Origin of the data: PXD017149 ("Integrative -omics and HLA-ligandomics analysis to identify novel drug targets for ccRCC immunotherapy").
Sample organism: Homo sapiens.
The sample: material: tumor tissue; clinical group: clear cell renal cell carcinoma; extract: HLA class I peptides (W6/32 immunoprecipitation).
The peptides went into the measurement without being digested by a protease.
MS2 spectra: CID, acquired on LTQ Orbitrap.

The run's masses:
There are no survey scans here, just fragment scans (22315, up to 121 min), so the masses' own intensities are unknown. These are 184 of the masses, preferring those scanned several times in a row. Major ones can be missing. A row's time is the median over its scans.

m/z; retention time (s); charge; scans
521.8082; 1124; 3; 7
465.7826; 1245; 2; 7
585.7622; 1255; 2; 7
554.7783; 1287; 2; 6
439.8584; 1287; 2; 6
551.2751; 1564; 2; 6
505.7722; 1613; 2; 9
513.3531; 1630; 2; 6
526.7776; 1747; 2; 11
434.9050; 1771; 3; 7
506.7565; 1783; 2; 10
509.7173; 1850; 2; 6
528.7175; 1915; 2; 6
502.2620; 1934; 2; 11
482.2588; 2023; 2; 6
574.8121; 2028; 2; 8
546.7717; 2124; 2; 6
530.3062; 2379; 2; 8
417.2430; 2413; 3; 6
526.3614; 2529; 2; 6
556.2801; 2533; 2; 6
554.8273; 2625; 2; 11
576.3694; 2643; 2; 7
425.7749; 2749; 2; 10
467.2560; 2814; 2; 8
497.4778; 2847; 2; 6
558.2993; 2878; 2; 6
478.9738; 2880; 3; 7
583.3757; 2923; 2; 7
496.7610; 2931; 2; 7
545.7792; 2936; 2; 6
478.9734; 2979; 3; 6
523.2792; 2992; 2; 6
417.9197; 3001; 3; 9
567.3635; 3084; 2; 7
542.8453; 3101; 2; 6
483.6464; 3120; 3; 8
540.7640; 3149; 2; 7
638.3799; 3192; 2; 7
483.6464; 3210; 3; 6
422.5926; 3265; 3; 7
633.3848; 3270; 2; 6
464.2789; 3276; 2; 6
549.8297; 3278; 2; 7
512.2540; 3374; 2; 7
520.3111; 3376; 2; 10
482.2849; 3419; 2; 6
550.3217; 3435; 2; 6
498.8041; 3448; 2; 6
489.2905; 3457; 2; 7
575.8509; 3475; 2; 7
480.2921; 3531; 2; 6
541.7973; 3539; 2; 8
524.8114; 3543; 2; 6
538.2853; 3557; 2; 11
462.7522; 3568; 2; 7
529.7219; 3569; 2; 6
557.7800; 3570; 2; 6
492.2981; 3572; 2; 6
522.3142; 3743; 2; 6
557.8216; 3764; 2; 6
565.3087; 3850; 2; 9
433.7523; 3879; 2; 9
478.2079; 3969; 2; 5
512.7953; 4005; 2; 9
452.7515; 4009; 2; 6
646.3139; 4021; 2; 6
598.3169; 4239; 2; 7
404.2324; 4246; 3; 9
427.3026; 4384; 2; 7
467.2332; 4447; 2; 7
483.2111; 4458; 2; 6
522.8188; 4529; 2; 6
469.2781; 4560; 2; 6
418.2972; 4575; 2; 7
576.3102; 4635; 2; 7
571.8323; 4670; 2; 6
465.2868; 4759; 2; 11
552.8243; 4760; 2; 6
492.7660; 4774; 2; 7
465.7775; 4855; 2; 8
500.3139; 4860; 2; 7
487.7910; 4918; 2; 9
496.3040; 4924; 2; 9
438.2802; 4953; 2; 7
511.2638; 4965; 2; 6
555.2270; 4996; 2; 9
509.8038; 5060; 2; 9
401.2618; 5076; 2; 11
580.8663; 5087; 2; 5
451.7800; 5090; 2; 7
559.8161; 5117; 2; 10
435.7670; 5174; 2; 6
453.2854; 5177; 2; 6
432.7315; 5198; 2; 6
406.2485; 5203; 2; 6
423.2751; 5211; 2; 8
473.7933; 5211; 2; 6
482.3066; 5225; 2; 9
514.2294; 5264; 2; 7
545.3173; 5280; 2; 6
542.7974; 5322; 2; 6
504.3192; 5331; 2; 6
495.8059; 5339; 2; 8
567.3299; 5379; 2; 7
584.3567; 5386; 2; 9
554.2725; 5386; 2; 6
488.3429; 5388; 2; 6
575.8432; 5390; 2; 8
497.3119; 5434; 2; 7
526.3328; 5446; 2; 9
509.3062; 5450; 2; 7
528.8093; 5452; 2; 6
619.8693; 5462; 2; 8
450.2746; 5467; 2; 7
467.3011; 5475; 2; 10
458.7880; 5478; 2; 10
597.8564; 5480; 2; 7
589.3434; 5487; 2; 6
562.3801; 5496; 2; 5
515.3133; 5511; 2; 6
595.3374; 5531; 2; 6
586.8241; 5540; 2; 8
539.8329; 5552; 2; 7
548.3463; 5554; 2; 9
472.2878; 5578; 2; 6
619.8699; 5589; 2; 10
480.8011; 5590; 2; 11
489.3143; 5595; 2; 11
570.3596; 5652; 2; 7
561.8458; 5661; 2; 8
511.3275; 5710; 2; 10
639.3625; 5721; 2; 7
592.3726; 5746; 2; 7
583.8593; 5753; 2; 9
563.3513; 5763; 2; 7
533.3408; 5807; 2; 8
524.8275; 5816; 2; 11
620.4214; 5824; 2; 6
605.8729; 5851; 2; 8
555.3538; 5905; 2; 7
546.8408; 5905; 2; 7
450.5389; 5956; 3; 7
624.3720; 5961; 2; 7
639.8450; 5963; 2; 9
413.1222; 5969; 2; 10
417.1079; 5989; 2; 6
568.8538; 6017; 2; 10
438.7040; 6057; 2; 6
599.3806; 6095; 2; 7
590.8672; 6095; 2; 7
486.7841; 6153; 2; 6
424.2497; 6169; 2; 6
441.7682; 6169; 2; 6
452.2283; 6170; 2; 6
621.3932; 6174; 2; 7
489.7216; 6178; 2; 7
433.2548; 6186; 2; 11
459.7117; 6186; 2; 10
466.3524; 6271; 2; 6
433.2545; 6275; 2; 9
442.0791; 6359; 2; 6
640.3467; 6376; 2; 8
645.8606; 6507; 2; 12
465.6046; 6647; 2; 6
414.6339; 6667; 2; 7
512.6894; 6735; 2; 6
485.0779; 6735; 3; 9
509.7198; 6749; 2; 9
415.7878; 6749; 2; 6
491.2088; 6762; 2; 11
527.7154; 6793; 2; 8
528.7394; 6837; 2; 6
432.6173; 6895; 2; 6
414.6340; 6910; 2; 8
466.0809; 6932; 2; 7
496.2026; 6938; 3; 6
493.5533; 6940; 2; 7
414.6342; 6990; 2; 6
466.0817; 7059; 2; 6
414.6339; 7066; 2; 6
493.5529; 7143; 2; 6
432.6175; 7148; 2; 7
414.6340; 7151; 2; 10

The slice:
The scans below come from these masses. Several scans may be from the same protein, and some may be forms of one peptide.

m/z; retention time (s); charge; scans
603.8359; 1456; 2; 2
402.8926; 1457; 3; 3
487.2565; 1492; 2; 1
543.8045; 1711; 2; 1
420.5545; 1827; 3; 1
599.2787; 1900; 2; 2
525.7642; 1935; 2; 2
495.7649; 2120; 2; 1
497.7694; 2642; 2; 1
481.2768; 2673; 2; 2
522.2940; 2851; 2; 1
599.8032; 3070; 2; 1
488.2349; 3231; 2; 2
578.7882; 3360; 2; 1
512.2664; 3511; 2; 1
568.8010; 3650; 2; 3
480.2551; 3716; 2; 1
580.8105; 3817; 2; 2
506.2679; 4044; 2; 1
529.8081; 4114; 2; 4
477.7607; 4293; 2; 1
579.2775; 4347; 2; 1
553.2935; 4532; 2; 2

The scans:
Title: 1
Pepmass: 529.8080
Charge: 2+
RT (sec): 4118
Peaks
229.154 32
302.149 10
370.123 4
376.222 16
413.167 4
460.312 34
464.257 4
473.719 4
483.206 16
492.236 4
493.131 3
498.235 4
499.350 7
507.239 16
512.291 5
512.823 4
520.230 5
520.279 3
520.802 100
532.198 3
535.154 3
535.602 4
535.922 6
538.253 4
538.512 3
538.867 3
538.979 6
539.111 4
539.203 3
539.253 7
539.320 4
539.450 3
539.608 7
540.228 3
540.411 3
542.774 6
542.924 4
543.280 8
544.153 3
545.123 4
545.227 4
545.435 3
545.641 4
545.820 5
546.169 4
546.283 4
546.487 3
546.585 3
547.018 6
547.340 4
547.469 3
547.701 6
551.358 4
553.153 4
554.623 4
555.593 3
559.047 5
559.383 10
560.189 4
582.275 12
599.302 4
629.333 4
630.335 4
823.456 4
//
ID: QEELVKISL - probable, 90%
Labelled peaks: {"370.123": "b3-NH3", "460.312": "y4", "464.257": "b8++", "483.206": "b4-NH3", "520.802": "precursor-H2O++", "559.383": "y5", "582.275": "b5-NH3", "599.302": "b5", "823.456": "b7-NH3"}

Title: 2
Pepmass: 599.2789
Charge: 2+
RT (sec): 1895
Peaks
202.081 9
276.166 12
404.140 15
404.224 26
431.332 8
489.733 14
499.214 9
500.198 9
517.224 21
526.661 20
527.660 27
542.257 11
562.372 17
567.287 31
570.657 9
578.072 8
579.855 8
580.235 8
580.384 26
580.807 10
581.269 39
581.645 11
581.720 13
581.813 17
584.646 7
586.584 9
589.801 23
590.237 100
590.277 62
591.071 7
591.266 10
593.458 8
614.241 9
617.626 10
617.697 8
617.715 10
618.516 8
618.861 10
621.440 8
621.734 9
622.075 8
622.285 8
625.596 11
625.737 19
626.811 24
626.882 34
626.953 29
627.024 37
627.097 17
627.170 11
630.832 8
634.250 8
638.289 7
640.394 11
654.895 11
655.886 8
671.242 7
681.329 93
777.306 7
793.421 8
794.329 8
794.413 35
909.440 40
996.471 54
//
ID: NSSDINYQTR - secure, 99%
Labelled peaks: {"202.081": "b2", "276.166": "y2", "404.140": "b4", "404.224": "y3", "489.733": "y8-H2O++", "499.214": "b5-H2O", "500.198": "b5-NH3", "517.224": "b5", "542.257": "y9++", "567.287": "y4", "590.277": "precursor-H2O++", "614.241": "b6-NH3", "681.329": "y5", "777.306": "b7-NH3", "794.329": "b7", "794.413": "y6", "909.440": "y7", "996.471": "y8"}

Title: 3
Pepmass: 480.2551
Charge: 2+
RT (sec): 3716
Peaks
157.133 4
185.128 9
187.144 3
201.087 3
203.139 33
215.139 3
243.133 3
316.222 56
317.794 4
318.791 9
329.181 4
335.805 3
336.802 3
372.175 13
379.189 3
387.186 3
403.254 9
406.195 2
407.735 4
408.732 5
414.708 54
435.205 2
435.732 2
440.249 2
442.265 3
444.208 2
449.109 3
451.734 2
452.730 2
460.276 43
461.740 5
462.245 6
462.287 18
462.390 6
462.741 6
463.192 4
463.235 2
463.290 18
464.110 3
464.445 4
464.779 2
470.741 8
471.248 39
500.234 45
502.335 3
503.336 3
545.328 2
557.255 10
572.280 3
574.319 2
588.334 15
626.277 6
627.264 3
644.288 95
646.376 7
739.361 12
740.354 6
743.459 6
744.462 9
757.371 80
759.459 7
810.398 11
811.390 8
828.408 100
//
ID: LEEQGSIAL - secure, 99%
Labelled peaks: {"185.128": "y2-H2O", "203.139": "y2", "215.139": "a2", "243.133": "b2", "316.222": "y3", "329.181": "GSIA internal", "372.175": "b3", "403.254": "y4", "442.265": "y5-H2O", "460.276": "y5", "471.248": "precursor-H2O++", "500.234": "b4", "557.255": "b5", "588.334": "y6", "626.277": "b6-H2O", "627.264": "b6-NH3", "644.288": "b6", "739.361": "b7-H2O", "757.371": "b7", "810.398": "b8-H2O", "828.408": "b8"}

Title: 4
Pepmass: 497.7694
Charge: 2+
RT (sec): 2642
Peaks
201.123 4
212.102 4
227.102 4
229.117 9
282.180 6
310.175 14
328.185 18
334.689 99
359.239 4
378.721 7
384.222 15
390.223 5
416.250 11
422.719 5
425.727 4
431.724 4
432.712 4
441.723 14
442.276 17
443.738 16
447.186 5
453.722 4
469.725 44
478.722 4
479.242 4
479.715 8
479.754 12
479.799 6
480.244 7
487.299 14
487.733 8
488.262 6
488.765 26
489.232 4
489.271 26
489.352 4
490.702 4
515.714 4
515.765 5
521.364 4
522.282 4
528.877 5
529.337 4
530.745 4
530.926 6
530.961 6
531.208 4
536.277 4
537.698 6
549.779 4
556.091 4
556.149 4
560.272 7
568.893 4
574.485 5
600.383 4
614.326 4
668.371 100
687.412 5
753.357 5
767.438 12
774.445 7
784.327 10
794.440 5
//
ID: YGSSIQALR - probable, 90%
Labelled peaks: {"359.239": "y3", "378.721": "y7-H2O++", "487.299": "y4", "488.765": "precursor-H2O++", "489.271": "precursor-H2O++ 13C", "600.383": "y5", "687.412": "y6", "774.445": "y7"}

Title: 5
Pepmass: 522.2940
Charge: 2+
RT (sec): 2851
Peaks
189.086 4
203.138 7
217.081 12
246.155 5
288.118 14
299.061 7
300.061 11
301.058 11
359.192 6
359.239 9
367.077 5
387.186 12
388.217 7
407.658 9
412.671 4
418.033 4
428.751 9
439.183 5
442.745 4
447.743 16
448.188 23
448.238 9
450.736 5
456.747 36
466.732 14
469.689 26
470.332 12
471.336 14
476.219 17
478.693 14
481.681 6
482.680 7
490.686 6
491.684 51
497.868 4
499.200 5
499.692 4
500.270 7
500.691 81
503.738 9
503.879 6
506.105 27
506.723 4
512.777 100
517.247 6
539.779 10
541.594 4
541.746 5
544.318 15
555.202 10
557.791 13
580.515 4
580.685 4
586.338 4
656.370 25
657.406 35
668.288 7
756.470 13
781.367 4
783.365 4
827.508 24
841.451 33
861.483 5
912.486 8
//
ID: SEAVLRGQAL - secure, 99%
Labelled peaks: {"189.086": "a2", "203.138": "y2", "217.081": "b2", "288.118": "b3", "359.192": "a4", "387.186": "b4", "388.217": "y4", "447.743": "b9-H2O++", "448.238": "b9-NH3++", "456.747": "b9++", "500.270": "b5", "544.318": "y5", "656.370": "b6", "657.406": "y6", "756.470": "y7", "827.508": "y8", "841.451": "b8", "912.486": "b9"}

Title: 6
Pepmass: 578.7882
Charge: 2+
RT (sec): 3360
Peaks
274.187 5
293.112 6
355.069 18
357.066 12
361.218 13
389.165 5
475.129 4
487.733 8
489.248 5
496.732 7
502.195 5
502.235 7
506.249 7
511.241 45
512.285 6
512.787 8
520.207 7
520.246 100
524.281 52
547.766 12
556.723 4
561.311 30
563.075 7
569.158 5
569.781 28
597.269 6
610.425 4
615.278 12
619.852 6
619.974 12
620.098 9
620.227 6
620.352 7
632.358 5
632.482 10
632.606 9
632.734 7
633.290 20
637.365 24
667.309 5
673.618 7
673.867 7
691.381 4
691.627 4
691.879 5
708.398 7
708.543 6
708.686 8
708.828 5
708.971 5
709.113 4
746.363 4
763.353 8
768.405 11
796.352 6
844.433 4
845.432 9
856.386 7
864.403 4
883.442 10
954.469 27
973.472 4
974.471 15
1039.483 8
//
ID: TTADMIYSRV - secure, 99%
Labelled peaks: {"274.187": "y2", "361.218": "y3", "389.165": "b4", "502.195": "b5-H2O", "511.241": "b9-H2O++", "520.207": "b5", "520.246": "b9++", "524.281": "y4", "569.781": "precursor-H2O++", "615.278": "b6-H2O", "633.290": "b6", "637.365": "y5", "768.405": "y6", "796.352": "b7", "954.469": "y8", "1039.483": "b9"}

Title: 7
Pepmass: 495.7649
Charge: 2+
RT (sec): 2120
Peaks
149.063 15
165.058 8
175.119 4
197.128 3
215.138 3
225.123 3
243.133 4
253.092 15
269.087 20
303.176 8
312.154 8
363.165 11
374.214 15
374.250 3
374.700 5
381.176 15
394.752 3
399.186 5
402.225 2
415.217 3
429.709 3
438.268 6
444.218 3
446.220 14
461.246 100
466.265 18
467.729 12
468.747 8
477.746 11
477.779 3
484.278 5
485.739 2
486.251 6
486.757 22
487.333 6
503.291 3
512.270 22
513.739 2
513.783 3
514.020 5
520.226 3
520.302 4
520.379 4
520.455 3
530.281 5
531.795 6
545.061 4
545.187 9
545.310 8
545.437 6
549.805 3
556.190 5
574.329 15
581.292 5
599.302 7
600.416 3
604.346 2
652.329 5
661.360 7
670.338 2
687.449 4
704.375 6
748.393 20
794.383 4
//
ID: ELSSISAQR - secure, 99%
Labelled peaks: {"175.119": "y1", "215.138": "a2", "225.123": "b2-H2O", "243.133": "b2", "303.176": "y2", "312.154": "b3-H2O", "374.214": "y3", "374.700": "y7++", "399.186": "b4-H2O", "444.218": "y4-NH3", "461.246": "y4", "486.757": "precursor-H2O++", "512.270": "b5-H2O", "530.281": "b5", "574.329": "y5", "599.302": "b6-H2O", "661.360": "y6", "670.338": "b7-H2O", "748.393": "y7"}
Probable co-eluting peptide: DSTSLLAKR, charge 2, m/z 495.78; its peaks: y3 374.250, y4 487.333, y5 600.416, y6 687.449

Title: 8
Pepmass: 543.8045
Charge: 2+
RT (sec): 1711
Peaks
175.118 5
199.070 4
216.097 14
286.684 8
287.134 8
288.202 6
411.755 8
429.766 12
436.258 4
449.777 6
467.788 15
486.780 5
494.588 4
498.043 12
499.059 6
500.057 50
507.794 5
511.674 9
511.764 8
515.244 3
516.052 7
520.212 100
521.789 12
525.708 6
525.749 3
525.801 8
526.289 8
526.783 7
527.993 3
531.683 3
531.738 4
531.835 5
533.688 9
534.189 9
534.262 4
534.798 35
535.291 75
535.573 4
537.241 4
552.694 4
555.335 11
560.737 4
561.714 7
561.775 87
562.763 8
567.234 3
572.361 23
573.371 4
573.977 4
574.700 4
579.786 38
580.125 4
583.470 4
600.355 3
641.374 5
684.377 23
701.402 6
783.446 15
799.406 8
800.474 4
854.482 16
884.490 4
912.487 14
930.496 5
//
ID: NTAVEQRLR - secure, 99%
Labelled peaks: {"175.118": "y1", "199.070": "b2-NH3", "216.097": "b2", "286.684": "y4++", "287.134": "b3", "288.202": "y2", "436.258": "y7++", "486.780": "y8++", "515.244": "b5", "534.798": "precursor-H2O++", "535.291": "precursor-NH3++", "555.335": "y4-NH3", "572.361": "y4", "684.377": "y5-NH3", "701.402": "y5", "783.446": "y6-NH3", "799.406": "b7", "800.474": "y6", "854.482": "y7-NH3", "884.490": "a8", "912.487": "b8"}

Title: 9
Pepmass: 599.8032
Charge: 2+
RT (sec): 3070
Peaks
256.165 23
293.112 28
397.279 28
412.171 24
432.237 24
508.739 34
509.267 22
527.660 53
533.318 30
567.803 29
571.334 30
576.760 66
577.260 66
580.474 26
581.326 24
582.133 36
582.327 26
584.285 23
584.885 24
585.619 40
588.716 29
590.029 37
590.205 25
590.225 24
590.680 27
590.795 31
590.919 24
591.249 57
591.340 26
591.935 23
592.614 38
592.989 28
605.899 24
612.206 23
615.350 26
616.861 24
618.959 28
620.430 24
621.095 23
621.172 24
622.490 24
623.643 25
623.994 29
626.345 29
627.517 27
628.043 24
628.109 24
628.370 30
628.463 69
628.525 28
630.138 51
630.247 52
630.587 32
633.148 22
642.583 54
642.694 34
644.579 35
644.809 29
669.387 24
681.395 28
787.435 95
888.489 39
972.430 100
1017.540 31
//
ID: ILKDM(+15.99)GITEY - probable, 90%
Labelled peaks: {"293.112": "y2-H2O", "412.171": "y3", "509.267": "b9++", "567.803": "precursor-CH4SO++", "590.795": "precursor-H2O++", "787.435": "b7", "888.489": "b8", "972.430": "y8", "1017.540": "b9"}

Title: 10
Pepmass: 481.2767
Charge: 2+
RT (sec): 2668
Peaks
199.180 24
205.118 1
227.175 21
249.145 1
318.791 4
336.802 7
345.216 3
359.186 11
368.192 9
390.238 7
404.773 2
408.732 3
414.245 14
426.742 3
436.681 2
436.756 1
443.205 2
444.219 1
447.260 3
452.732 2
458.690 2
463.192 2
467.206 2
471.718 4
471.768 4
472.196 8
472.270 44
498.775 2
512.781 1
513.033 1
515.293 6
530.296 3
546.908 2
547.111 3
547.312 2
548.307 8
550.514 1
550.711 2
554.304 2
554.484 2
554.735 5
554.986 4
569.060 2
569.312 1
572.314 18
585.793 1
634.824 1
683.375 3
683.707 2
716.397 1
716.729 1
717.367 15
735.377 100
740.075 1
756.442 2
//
ID: LIYGTPRAA - secure, 99%
Labelled peaks: {"199.180": "a2", "227.175": "b2", "249.145": "y5-H2O++", "359.186": "y7-H2O++", "368.192": "y7++", "390.238": "b3", "414.245": "y4", "436.756": "b8++", "447.260": "b4", "472.270": "precursor-H2O++", "515.293": "y5", "530.296": "b5-H2O", "548.307": "b5", "554.304": "y6-H2O", "572.314": "y6", "717.367": "y7-H2O", "735.377": "y7"}

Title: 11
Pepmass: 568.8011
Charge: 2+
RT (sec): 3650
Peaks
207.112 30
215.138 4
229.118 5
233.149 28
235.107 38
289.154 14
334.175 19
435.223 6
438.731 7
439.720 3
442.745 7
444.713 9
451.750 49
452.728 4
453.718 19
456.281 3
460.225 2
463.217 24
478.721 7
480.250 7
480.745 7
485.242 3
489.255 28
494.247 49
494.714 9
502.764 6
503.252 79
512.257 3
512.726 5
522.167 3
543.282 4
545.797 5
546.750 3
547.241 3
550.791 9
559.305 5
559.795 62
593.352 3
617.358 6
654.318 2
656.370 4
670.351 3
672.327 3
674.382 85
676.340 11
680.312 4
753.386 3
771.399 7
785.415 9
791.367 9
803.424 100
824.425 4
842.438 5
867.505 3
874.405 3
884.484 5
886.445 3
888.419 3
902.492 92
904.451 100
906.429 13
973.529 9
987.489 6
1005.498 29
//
ID: YAVEGRDLTL - secure, 99%
Labelled peaks: {"207.112": "a2", "215.138": "y2-H2O", "229.118": "VE internal", "233.149": "y2", "235.107": "b2", "334.175": "b3", "435.223": "a4", "442.745": "y8-H2O++", "451.750": "y8++", "452.728": "b8++", "463.217": "b4", "494.247": "b9-H2O++", "503.252": "b9++", "559.795": "precursor-H2O++", "617.358": "y5", "656.370": "y6-H2O", "674.382": "y6", "676.340": "b6", "785.415": "y7-H2O", "791.367": "b7", "803.424": "y7", "884.484": "y8-H2O", "886.445": "b8-H2O", "902.492": "y8", "904.451": "b8", "973.529": "y9", "987.489": "b9-H2O", "1005.498": "b9"}

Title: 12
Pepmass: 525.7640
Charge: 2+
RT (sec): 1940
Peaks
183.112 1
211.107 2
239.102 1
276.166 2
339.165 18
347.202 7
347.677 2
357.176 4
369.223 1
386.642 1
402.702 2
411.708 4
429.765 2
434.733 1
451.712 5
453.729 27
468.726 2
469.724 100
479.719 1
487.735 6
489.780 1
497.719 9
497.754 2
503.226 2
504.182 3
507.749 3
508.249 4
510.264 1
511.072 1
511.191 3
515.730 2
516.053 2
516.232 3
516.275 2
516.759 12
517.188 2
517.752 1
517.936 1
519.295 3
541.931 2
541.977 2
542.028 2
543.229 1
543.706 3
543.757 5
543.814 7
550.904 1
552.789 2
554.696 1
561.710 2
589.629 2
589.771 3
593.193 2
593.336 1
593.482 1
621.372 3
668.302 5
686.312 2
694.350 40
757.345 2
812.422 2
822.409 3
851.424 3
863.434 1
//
ID: EVQPSYATR - secure, 99%
Labelled peaks: {"211.107": "b2-H2O", "276.166": "y2", "339.165": "b3-H2O", "347.202": "y3", "347.677": "y6++", "357.176": "b3", "402.702": "y7-H2O++", "411.708": "y7++", "510.264": "y4", "516.759": "precursor-H2O++", "686.312": "b6-H2O", "694.350": "y6", "757.345": "b7-H2O", "822.409": "y7"}

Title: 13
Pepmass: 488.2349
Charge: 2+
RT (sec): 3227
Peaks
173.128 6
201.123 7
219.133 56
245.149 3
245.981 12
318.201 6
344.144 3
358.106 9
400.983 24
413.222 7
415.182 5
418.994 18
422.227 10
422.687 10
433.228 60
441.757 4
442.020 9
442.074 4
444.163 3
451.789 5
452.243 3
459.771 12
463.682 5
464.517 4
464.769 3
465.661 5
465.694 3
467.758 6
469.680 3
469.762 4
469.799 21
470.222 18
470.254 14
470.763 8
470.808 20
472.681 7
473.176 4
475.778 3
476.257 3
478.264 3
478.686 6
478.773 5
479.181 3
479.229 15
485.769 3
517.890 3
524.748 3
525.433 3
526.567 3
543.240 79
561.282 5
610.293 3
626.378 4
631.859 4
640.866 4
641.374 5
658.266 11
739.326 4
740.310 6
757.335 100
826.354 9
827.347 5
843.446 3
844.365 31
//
ID: VEDAQDVSL - secure, 99%
Labelled peaks: {"201.123": "a2", "219.133": "y2", "318.201": "y3", "344.144": "b3", "415.182": "b4", "433.228": "y4", "479.229": "precursor-H2O++", "543.240": "b5", "561.282": "y5", "658.266": "b6", "739.326": "b7-H2O", "740.310": "b7-NH3", "757.335": "b7", "826.354": "b8-H2O", "827.347": "b8-NH3", "844.365": "b8"}

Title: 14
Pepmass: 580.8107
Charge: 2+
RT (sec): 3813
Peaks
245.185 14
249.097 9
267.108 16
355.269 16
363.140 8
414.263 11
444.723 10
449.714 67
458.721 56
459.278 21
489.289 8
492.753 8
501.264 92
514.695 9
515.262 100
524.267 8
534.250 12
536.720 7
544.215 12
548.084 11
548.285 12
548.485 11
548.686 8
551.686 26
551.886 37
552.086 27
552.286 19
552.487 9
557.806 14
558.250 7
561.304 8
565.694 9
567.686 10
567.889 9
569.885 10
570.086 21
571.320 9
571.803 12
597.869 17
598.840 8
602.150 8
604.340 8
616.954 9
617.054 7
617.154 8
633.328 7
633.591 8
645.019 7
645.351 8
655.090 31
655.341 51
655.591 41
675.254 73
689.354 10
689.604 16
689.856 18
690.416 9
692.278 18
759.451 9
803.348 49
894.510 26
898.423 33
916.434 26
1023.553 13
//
ID: HENYMKILL - secure, 99%
Labelled peaks: {"245.185": "y2", "249.097": "b2-H2O", "267.108": "b2", "355.269": "KIL internal", "363.140": "b3-H2O", "449.714": "b7-H2O++", "458.721": "b7++", "515.262": "b8++", "544.215": "b4", "571.803": "precursor-H2O++", "675.254": "b5", "803.348": "b6", "894.510": "y7", "898.423": "b7-H2O", "916.434": "b7", "1023.553": "y8"}

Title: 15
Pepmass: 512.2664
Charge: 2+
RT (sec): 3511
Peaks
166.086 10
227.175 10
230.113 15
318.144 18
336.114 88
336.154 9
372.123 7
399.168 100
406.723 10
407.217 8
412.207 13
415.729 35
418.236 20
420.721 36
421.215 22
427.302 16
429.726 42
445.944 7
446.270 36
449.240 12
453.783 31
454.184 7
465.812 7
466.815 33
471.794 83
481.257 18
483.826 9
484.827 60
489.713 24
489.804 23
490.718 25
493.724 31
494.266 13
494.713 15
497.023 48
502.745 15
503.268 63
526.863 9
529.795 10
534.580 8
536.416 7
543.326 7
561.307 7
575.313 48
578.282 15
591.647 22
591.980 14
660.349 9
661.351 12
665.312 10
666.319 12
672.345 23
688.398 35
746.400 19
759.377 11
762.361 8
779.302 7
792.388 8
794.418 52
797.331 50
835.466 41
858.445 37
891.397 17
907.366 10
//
ID: TQKWQSVF - secure, 99%
Labelled peaks: {"166.086": "y1", "230.113": "b2", "420.721": "b7-H2O++", "421.215": "b7-NH3++", "429.726": "b7++", "666.319": "y5", "672.345": "b5", "759.377": "b6", "794.418": "y6", "858.445": "b7"}

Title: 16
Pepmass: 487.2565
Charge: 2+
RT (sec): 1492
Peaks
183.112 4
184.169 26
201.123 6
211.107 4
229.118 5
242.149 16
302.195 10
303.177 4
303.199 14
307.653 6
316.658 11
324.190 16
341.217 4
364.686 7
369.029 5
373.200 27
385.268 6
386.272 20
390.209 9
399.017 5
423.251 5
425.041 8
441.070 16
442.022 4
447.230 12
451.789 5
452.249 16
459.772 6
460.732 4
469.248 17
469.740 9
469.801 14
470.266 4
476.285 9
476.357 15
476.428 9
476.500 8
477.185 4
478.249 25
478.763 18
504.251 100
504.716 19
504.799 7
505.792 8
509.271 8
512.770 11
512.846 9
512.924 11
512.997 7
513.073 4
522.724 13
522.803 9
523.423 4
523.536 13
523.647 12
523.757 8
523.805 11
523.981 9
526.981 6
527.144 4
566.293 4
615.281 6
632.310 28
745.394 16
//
ID: EVLQGGSQR - secure, 99%
Labelled peaks: {"201.123": "a2", "211.107": "b2-H2O", "229.118": "b2", "242.149": "LQ internal", "303.177": "y2", "307.653": "y6-H2O++", "316.658": "y6++", "324.190": "b3-H2O", "341.217": "VLQ internal", "364.686": "y7-NH3++", "373.200": "y7++", "390.209": "y3", "447.230": "y4", "452.249": "b4-H2O", "478.249": "precursor-H2O++", "504.251": "y5", "509.271": "b5-H2O", "566.293": "b6-H2O", "615.281": "y6-NH3", "632.310": "y6", "745.394": "y7"}

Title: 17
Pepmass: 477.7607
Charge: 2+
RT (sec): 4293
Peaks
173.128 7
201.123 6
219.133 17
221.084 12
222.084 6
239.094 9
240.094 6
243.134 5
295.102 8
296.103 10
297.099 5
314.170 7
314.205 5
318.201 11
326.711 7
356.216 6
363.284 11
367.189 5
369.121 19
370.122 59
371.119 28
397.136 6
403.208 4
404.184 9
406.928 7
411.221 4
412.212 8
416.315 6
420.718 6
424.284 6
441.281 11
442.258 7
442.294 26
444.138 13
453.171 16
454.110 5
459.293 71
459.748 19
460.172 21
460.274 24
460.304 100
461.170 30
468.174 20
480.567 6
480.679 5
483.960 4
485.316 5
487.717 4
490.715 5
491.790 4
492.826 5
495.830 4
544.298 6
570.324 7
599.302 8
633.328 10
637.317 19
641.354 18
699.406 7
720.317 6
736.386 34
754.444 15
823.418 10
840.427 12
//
ID: LEAPPEVSL - secure, 99%
Labelled peaks: {"201.123": "y2-H2O", "219.133": "y2", "243.134": "b2", "314.170": "b3", "318.201": "y3", "411.221": "b4", "544.298": "y5", "637.317": "b6", "641.354": "y6", "736.386": "b7", "823.418": "b8"}

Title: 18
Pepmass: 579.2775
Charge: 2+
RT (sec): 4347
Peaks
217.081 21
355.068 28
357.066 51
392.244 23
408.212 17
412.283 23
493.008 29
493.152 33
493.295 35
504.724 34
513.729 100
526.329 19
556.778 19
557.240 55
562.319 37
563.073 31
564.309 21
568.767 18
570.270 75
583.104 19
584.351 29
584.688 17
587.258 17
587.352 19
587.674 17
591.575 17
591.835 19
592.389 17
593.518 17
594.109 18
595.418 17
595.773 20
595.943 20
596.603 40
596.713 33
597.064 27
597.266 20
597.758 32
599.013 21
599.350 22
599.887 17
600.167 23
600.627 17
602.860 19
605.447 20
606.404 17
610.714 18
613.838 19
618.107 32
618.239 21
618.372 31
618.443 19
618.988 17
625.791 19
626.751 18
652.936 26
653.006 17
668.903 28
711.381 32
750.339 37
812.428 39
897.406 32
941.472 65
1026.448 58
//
ID: SEETFRFEL - secure, 99%
Labelled peaks: {"217.081": "b2", "408.212": "y3", "504.724": "b8-H2O++", "513.729": "b8++", "564.309": "y4", "570.270": "precursor-H2O++", "711.381": "y5", "750.339": "b6", "812.428": "y6", "897.406": "b7", "941.472": "y7", "1026.448": "b8"}

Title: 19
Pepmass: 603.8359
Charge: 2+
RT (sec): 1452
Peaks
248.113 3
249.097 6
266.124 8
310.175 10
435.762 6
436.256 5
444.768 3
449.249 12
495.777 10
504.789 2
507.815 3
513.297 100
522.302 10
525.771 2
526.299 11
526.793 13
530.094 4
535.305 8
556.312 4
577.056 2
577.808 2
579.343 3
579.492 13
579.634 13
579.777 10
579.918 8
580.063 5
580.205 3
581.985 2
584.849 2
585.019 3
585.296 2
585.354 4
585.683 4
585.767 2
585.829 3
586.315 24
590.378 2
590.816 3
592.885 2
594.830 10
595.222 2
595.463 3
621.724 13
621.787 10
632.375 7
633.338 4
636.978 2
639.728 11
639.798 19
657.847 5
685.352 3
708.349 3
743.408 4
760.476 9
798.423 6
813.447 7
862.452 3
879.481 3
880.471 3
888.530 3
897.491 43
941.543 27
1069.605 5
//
ID: HQKKEFVKY - secure, 99%
Labelled peaks: {"248.113": "b2-H2O", "249.097": "b2-NH3", "266.124": "b2", "310.175": "y2", "449.249": "b7++", "504.789": "b8-NH3++", "513.297": "b8++", "526.299": "y8-H2O++", "526.793": "y8-NH3++", "535.305": "y8++", "556.312": "y4", "594.830": "precursor-H2O++", "685.352": "y5", "798.423": "b6", "813.447": "y6", "879.481": "b7-H2O", "880.471": "b7-NH3", "897.491": "b7", "941.543": "y7", "1069.605": "y8"}

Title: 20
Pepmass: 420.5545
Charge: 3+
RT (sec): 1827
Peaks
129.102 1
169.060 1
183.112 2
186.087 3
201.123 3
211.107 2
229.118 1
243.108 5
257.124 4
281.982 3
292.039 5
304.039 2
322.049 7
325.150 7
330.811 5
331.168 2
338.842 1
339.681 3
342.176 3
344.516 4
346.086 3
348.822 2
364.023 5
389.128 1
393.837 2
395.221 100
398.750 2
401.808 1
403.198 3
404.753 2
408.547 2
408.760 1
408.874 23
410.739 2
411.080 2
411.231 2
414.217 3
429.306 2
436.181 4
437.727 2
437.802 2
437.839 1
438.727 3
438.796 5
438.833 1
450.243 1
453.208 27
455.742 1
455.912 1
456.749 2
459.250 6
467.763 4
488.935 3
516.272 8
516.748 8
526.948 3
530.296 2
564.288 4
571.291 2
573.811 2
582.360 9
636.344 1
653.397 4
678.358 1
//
ID: EVNQPKFNQR - probable, 90%
Labelled peaks: {"201.123": "a2", "211.107": "b2-H2O", "229.118": "b2", "243.108": "NQ internal", "325.150": "b3-H2O", "339.681": "b6-H2O++", "342.176": "VNQ internal", "344.516": "y8+++", "395.221": "y6++", "453.208": "b4-H2O", "459.250": "y7++", "516.272": "y8++", "564.288": "y4", "678.358": "b6-H2O"}

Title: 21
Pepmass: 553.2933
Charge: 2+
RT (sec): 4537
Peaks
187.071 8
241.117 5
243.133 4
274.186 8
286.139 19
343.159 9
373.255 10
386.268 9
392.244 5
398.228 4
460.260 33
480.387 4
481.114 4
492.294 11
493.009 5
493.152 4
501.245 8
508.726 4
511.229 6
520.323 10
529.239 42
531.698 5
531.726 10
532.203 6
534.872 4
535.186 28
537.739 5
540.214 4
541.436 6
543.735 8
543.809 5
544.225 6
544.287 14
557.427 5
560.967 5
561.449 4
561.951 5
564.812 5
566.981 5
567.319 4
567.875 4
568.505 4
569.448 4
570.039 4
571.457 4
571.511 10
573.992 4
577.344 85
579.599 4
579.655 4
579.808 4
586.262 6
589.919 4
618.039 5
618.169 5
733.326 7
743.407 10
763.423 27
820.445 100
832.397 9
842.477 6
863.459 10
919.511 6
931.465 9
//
ID: DAVGWGFVVR - secure, 99%
Labelled peaks: {"187.071": "b2", "274.186": "y2", "286.139": "b3", "343.159": "b4", "373.255": "y3", "460.260": "y8++", "501.245": "a5", "511.229": "b5-H2O", "520.323": "y4", "529.239": "b5", "544.287": "precursor-H2O++", "577.344": "y5", "586.262": "b6", "733.326": "b7", "763.423": "y6", "820.445": "y7", "832.397": "b8", "919.511": "y8", "931.465": "b9"}

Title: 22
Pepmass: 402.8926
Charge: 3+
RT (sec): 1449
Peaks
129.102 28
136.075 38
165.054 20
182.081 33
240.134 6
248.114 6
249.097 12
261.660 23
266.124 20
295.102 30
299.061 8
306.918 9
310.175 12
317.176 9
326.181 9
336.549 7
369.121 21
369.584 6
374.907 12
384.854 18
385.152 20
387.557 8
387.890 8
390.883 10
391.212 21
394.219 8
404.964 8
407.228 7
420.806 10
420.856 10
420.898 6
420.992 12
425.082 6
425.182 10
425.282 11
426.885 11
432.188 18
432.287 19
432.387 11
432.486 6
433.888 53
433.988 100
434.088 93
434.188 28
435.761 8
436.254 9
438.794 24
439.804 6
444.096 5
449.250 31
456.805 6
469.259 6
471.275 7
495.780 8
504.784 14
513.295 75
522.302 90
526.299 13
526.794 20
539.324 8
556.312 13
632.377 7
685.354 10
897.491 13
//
The same neutral mass as scan 19, at another charge and at about the same time. Recurring here: scan 19's b2, b7, b7++, b8++, y2, y4 and y5.
ID: HQKKEFVKY - secure, 99%
Labelled peaks: {"136.075": "imm. Y", "182.081": "y1", "248.114": "b2-H2O", "249.097": "b2-NH3", "261.660": "b4++", "266.124": "b2", "310.175": "y2", "317.176": "b5-H2O++", "326.181": "b5++", "394.219": "b3", "407.228": "y6++", "449.250": "b7++", "471.275": "y7++", "504.784": "b8-NH3++", "513.295": "b8++", "526.299": "y8-H2O++", "526.794": "y8-NH3++", "556.312": "y4", "685.354": "y5", "897.491": "b7"}

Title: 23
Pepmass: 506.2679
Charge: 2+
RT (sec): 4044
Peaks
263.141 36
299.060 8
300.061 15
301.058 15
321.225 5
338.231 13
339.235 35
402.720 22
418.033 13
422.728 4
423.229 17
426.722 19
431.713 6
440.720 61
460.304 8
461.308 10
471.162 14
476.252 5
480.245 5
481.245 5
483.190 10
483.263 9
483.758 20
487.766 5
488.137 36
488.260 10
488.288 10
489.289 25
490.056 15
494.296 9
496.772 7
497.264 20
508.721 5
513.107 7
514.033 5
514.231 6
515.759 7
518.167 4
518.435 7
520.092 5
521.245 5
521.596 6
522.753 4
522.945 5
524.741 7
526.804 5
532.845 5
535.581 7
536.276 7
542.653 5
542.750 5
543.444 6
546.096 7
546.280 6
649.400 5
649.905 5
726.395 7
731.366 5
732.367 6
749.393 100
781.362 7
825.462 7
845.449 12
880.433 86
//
ID: GEVHIGGVML - secure, 99%
Labelled peaks: {"263.141": "y2", "431.713": "b9-H2O++", "440.720": "b9++", "476.252": "y5", "497.264": "precursor-H2O++", "536.276": "b5", "726.395": "y7", "749.393": "b8", "825.462": "y8", "880.433": "b9"}

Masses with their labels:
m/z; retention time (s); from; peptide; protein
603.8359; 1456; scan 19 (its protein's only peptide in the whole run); HQKKEFVKY; PDCD10 (rests on one peptide)
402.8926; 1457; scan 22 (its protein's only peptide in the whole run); HQKKEFVKY; PDCD10 (rests on one peptide)
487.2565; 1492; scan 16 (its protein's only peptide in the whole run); EVLQGGSQR; USF1 (rests on one peptide)
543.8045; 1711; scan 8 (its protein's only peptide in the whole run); NTAVEQRLR; SVIL (rests on one peptide)
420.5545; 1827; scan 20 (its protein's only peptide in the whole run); EVNQPKFNQR; UPF2 (rests on one peptide)
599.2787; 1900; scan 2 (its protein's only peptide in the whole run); NSSDINYQTR; PTPN12 (rests on one peptide)
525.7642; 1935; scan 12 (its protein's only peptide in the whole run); EVQPSYATR; EGLN3 (rests on one peptide)
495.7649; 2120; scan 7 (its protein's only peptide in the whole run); ELSSISAQR; SHANK3 (rests on one peptide)
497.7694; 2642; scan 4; YGSSIQALR; SPTAN1
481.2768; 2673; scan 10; LIYGTPRAA; PRKAR1A (or a close relative)
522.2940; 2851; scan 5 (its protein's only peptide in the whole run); SEAVLRGQAL; EPO (rests on one peptide)
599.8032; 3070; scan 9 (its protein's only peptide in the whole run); ILKDM(+15.99)GITEY; TAF9B (or a close relative) (rests on one peptide)
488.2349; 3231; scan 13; VEDAQDVSL; COL6A3
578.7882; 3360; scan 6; TTADMIYSRV; RNF213
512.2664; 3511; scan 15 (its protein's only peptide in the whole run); TQKWQSVF; TIPARP (rests on one peptide)
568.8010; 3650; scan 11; YAVEGRDLTL; SSR2
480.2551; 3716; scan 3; LEEQGSIAL; SPTAN1
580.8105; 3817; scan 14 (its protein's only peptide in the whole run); HENYMKILL; PCMTD1 (rests on one peptide)
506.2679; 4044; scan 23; GEVHIGGVML; FERMT2
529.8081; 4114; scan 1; QEELVKISL; COL6A3
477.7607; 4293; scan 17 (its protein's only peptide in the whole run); LEAPPEVSL; MAP7D3 (rests on one peptide)
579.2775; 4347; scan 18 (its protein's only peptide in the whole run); SEETFRFEL; ELP3 (rests on one peptide)
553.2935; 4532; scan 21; DAVGWGFVVR; DEPTOR

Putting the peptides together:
- Scans 1 and 13: 2 peptides of Collagen alpha-3(VI) chain (COL6A3, P12111). These scans cover residues 1375-1383 and 1756-1764 of its 3177 residues.
- Scans 3 and 4: 2 peptides of Spectrin alpha chain, non-erythrocytic 1 (SPTAN1, Q13813). These scans cover residues 942-950 and 1036-1044 of its 2472 residues.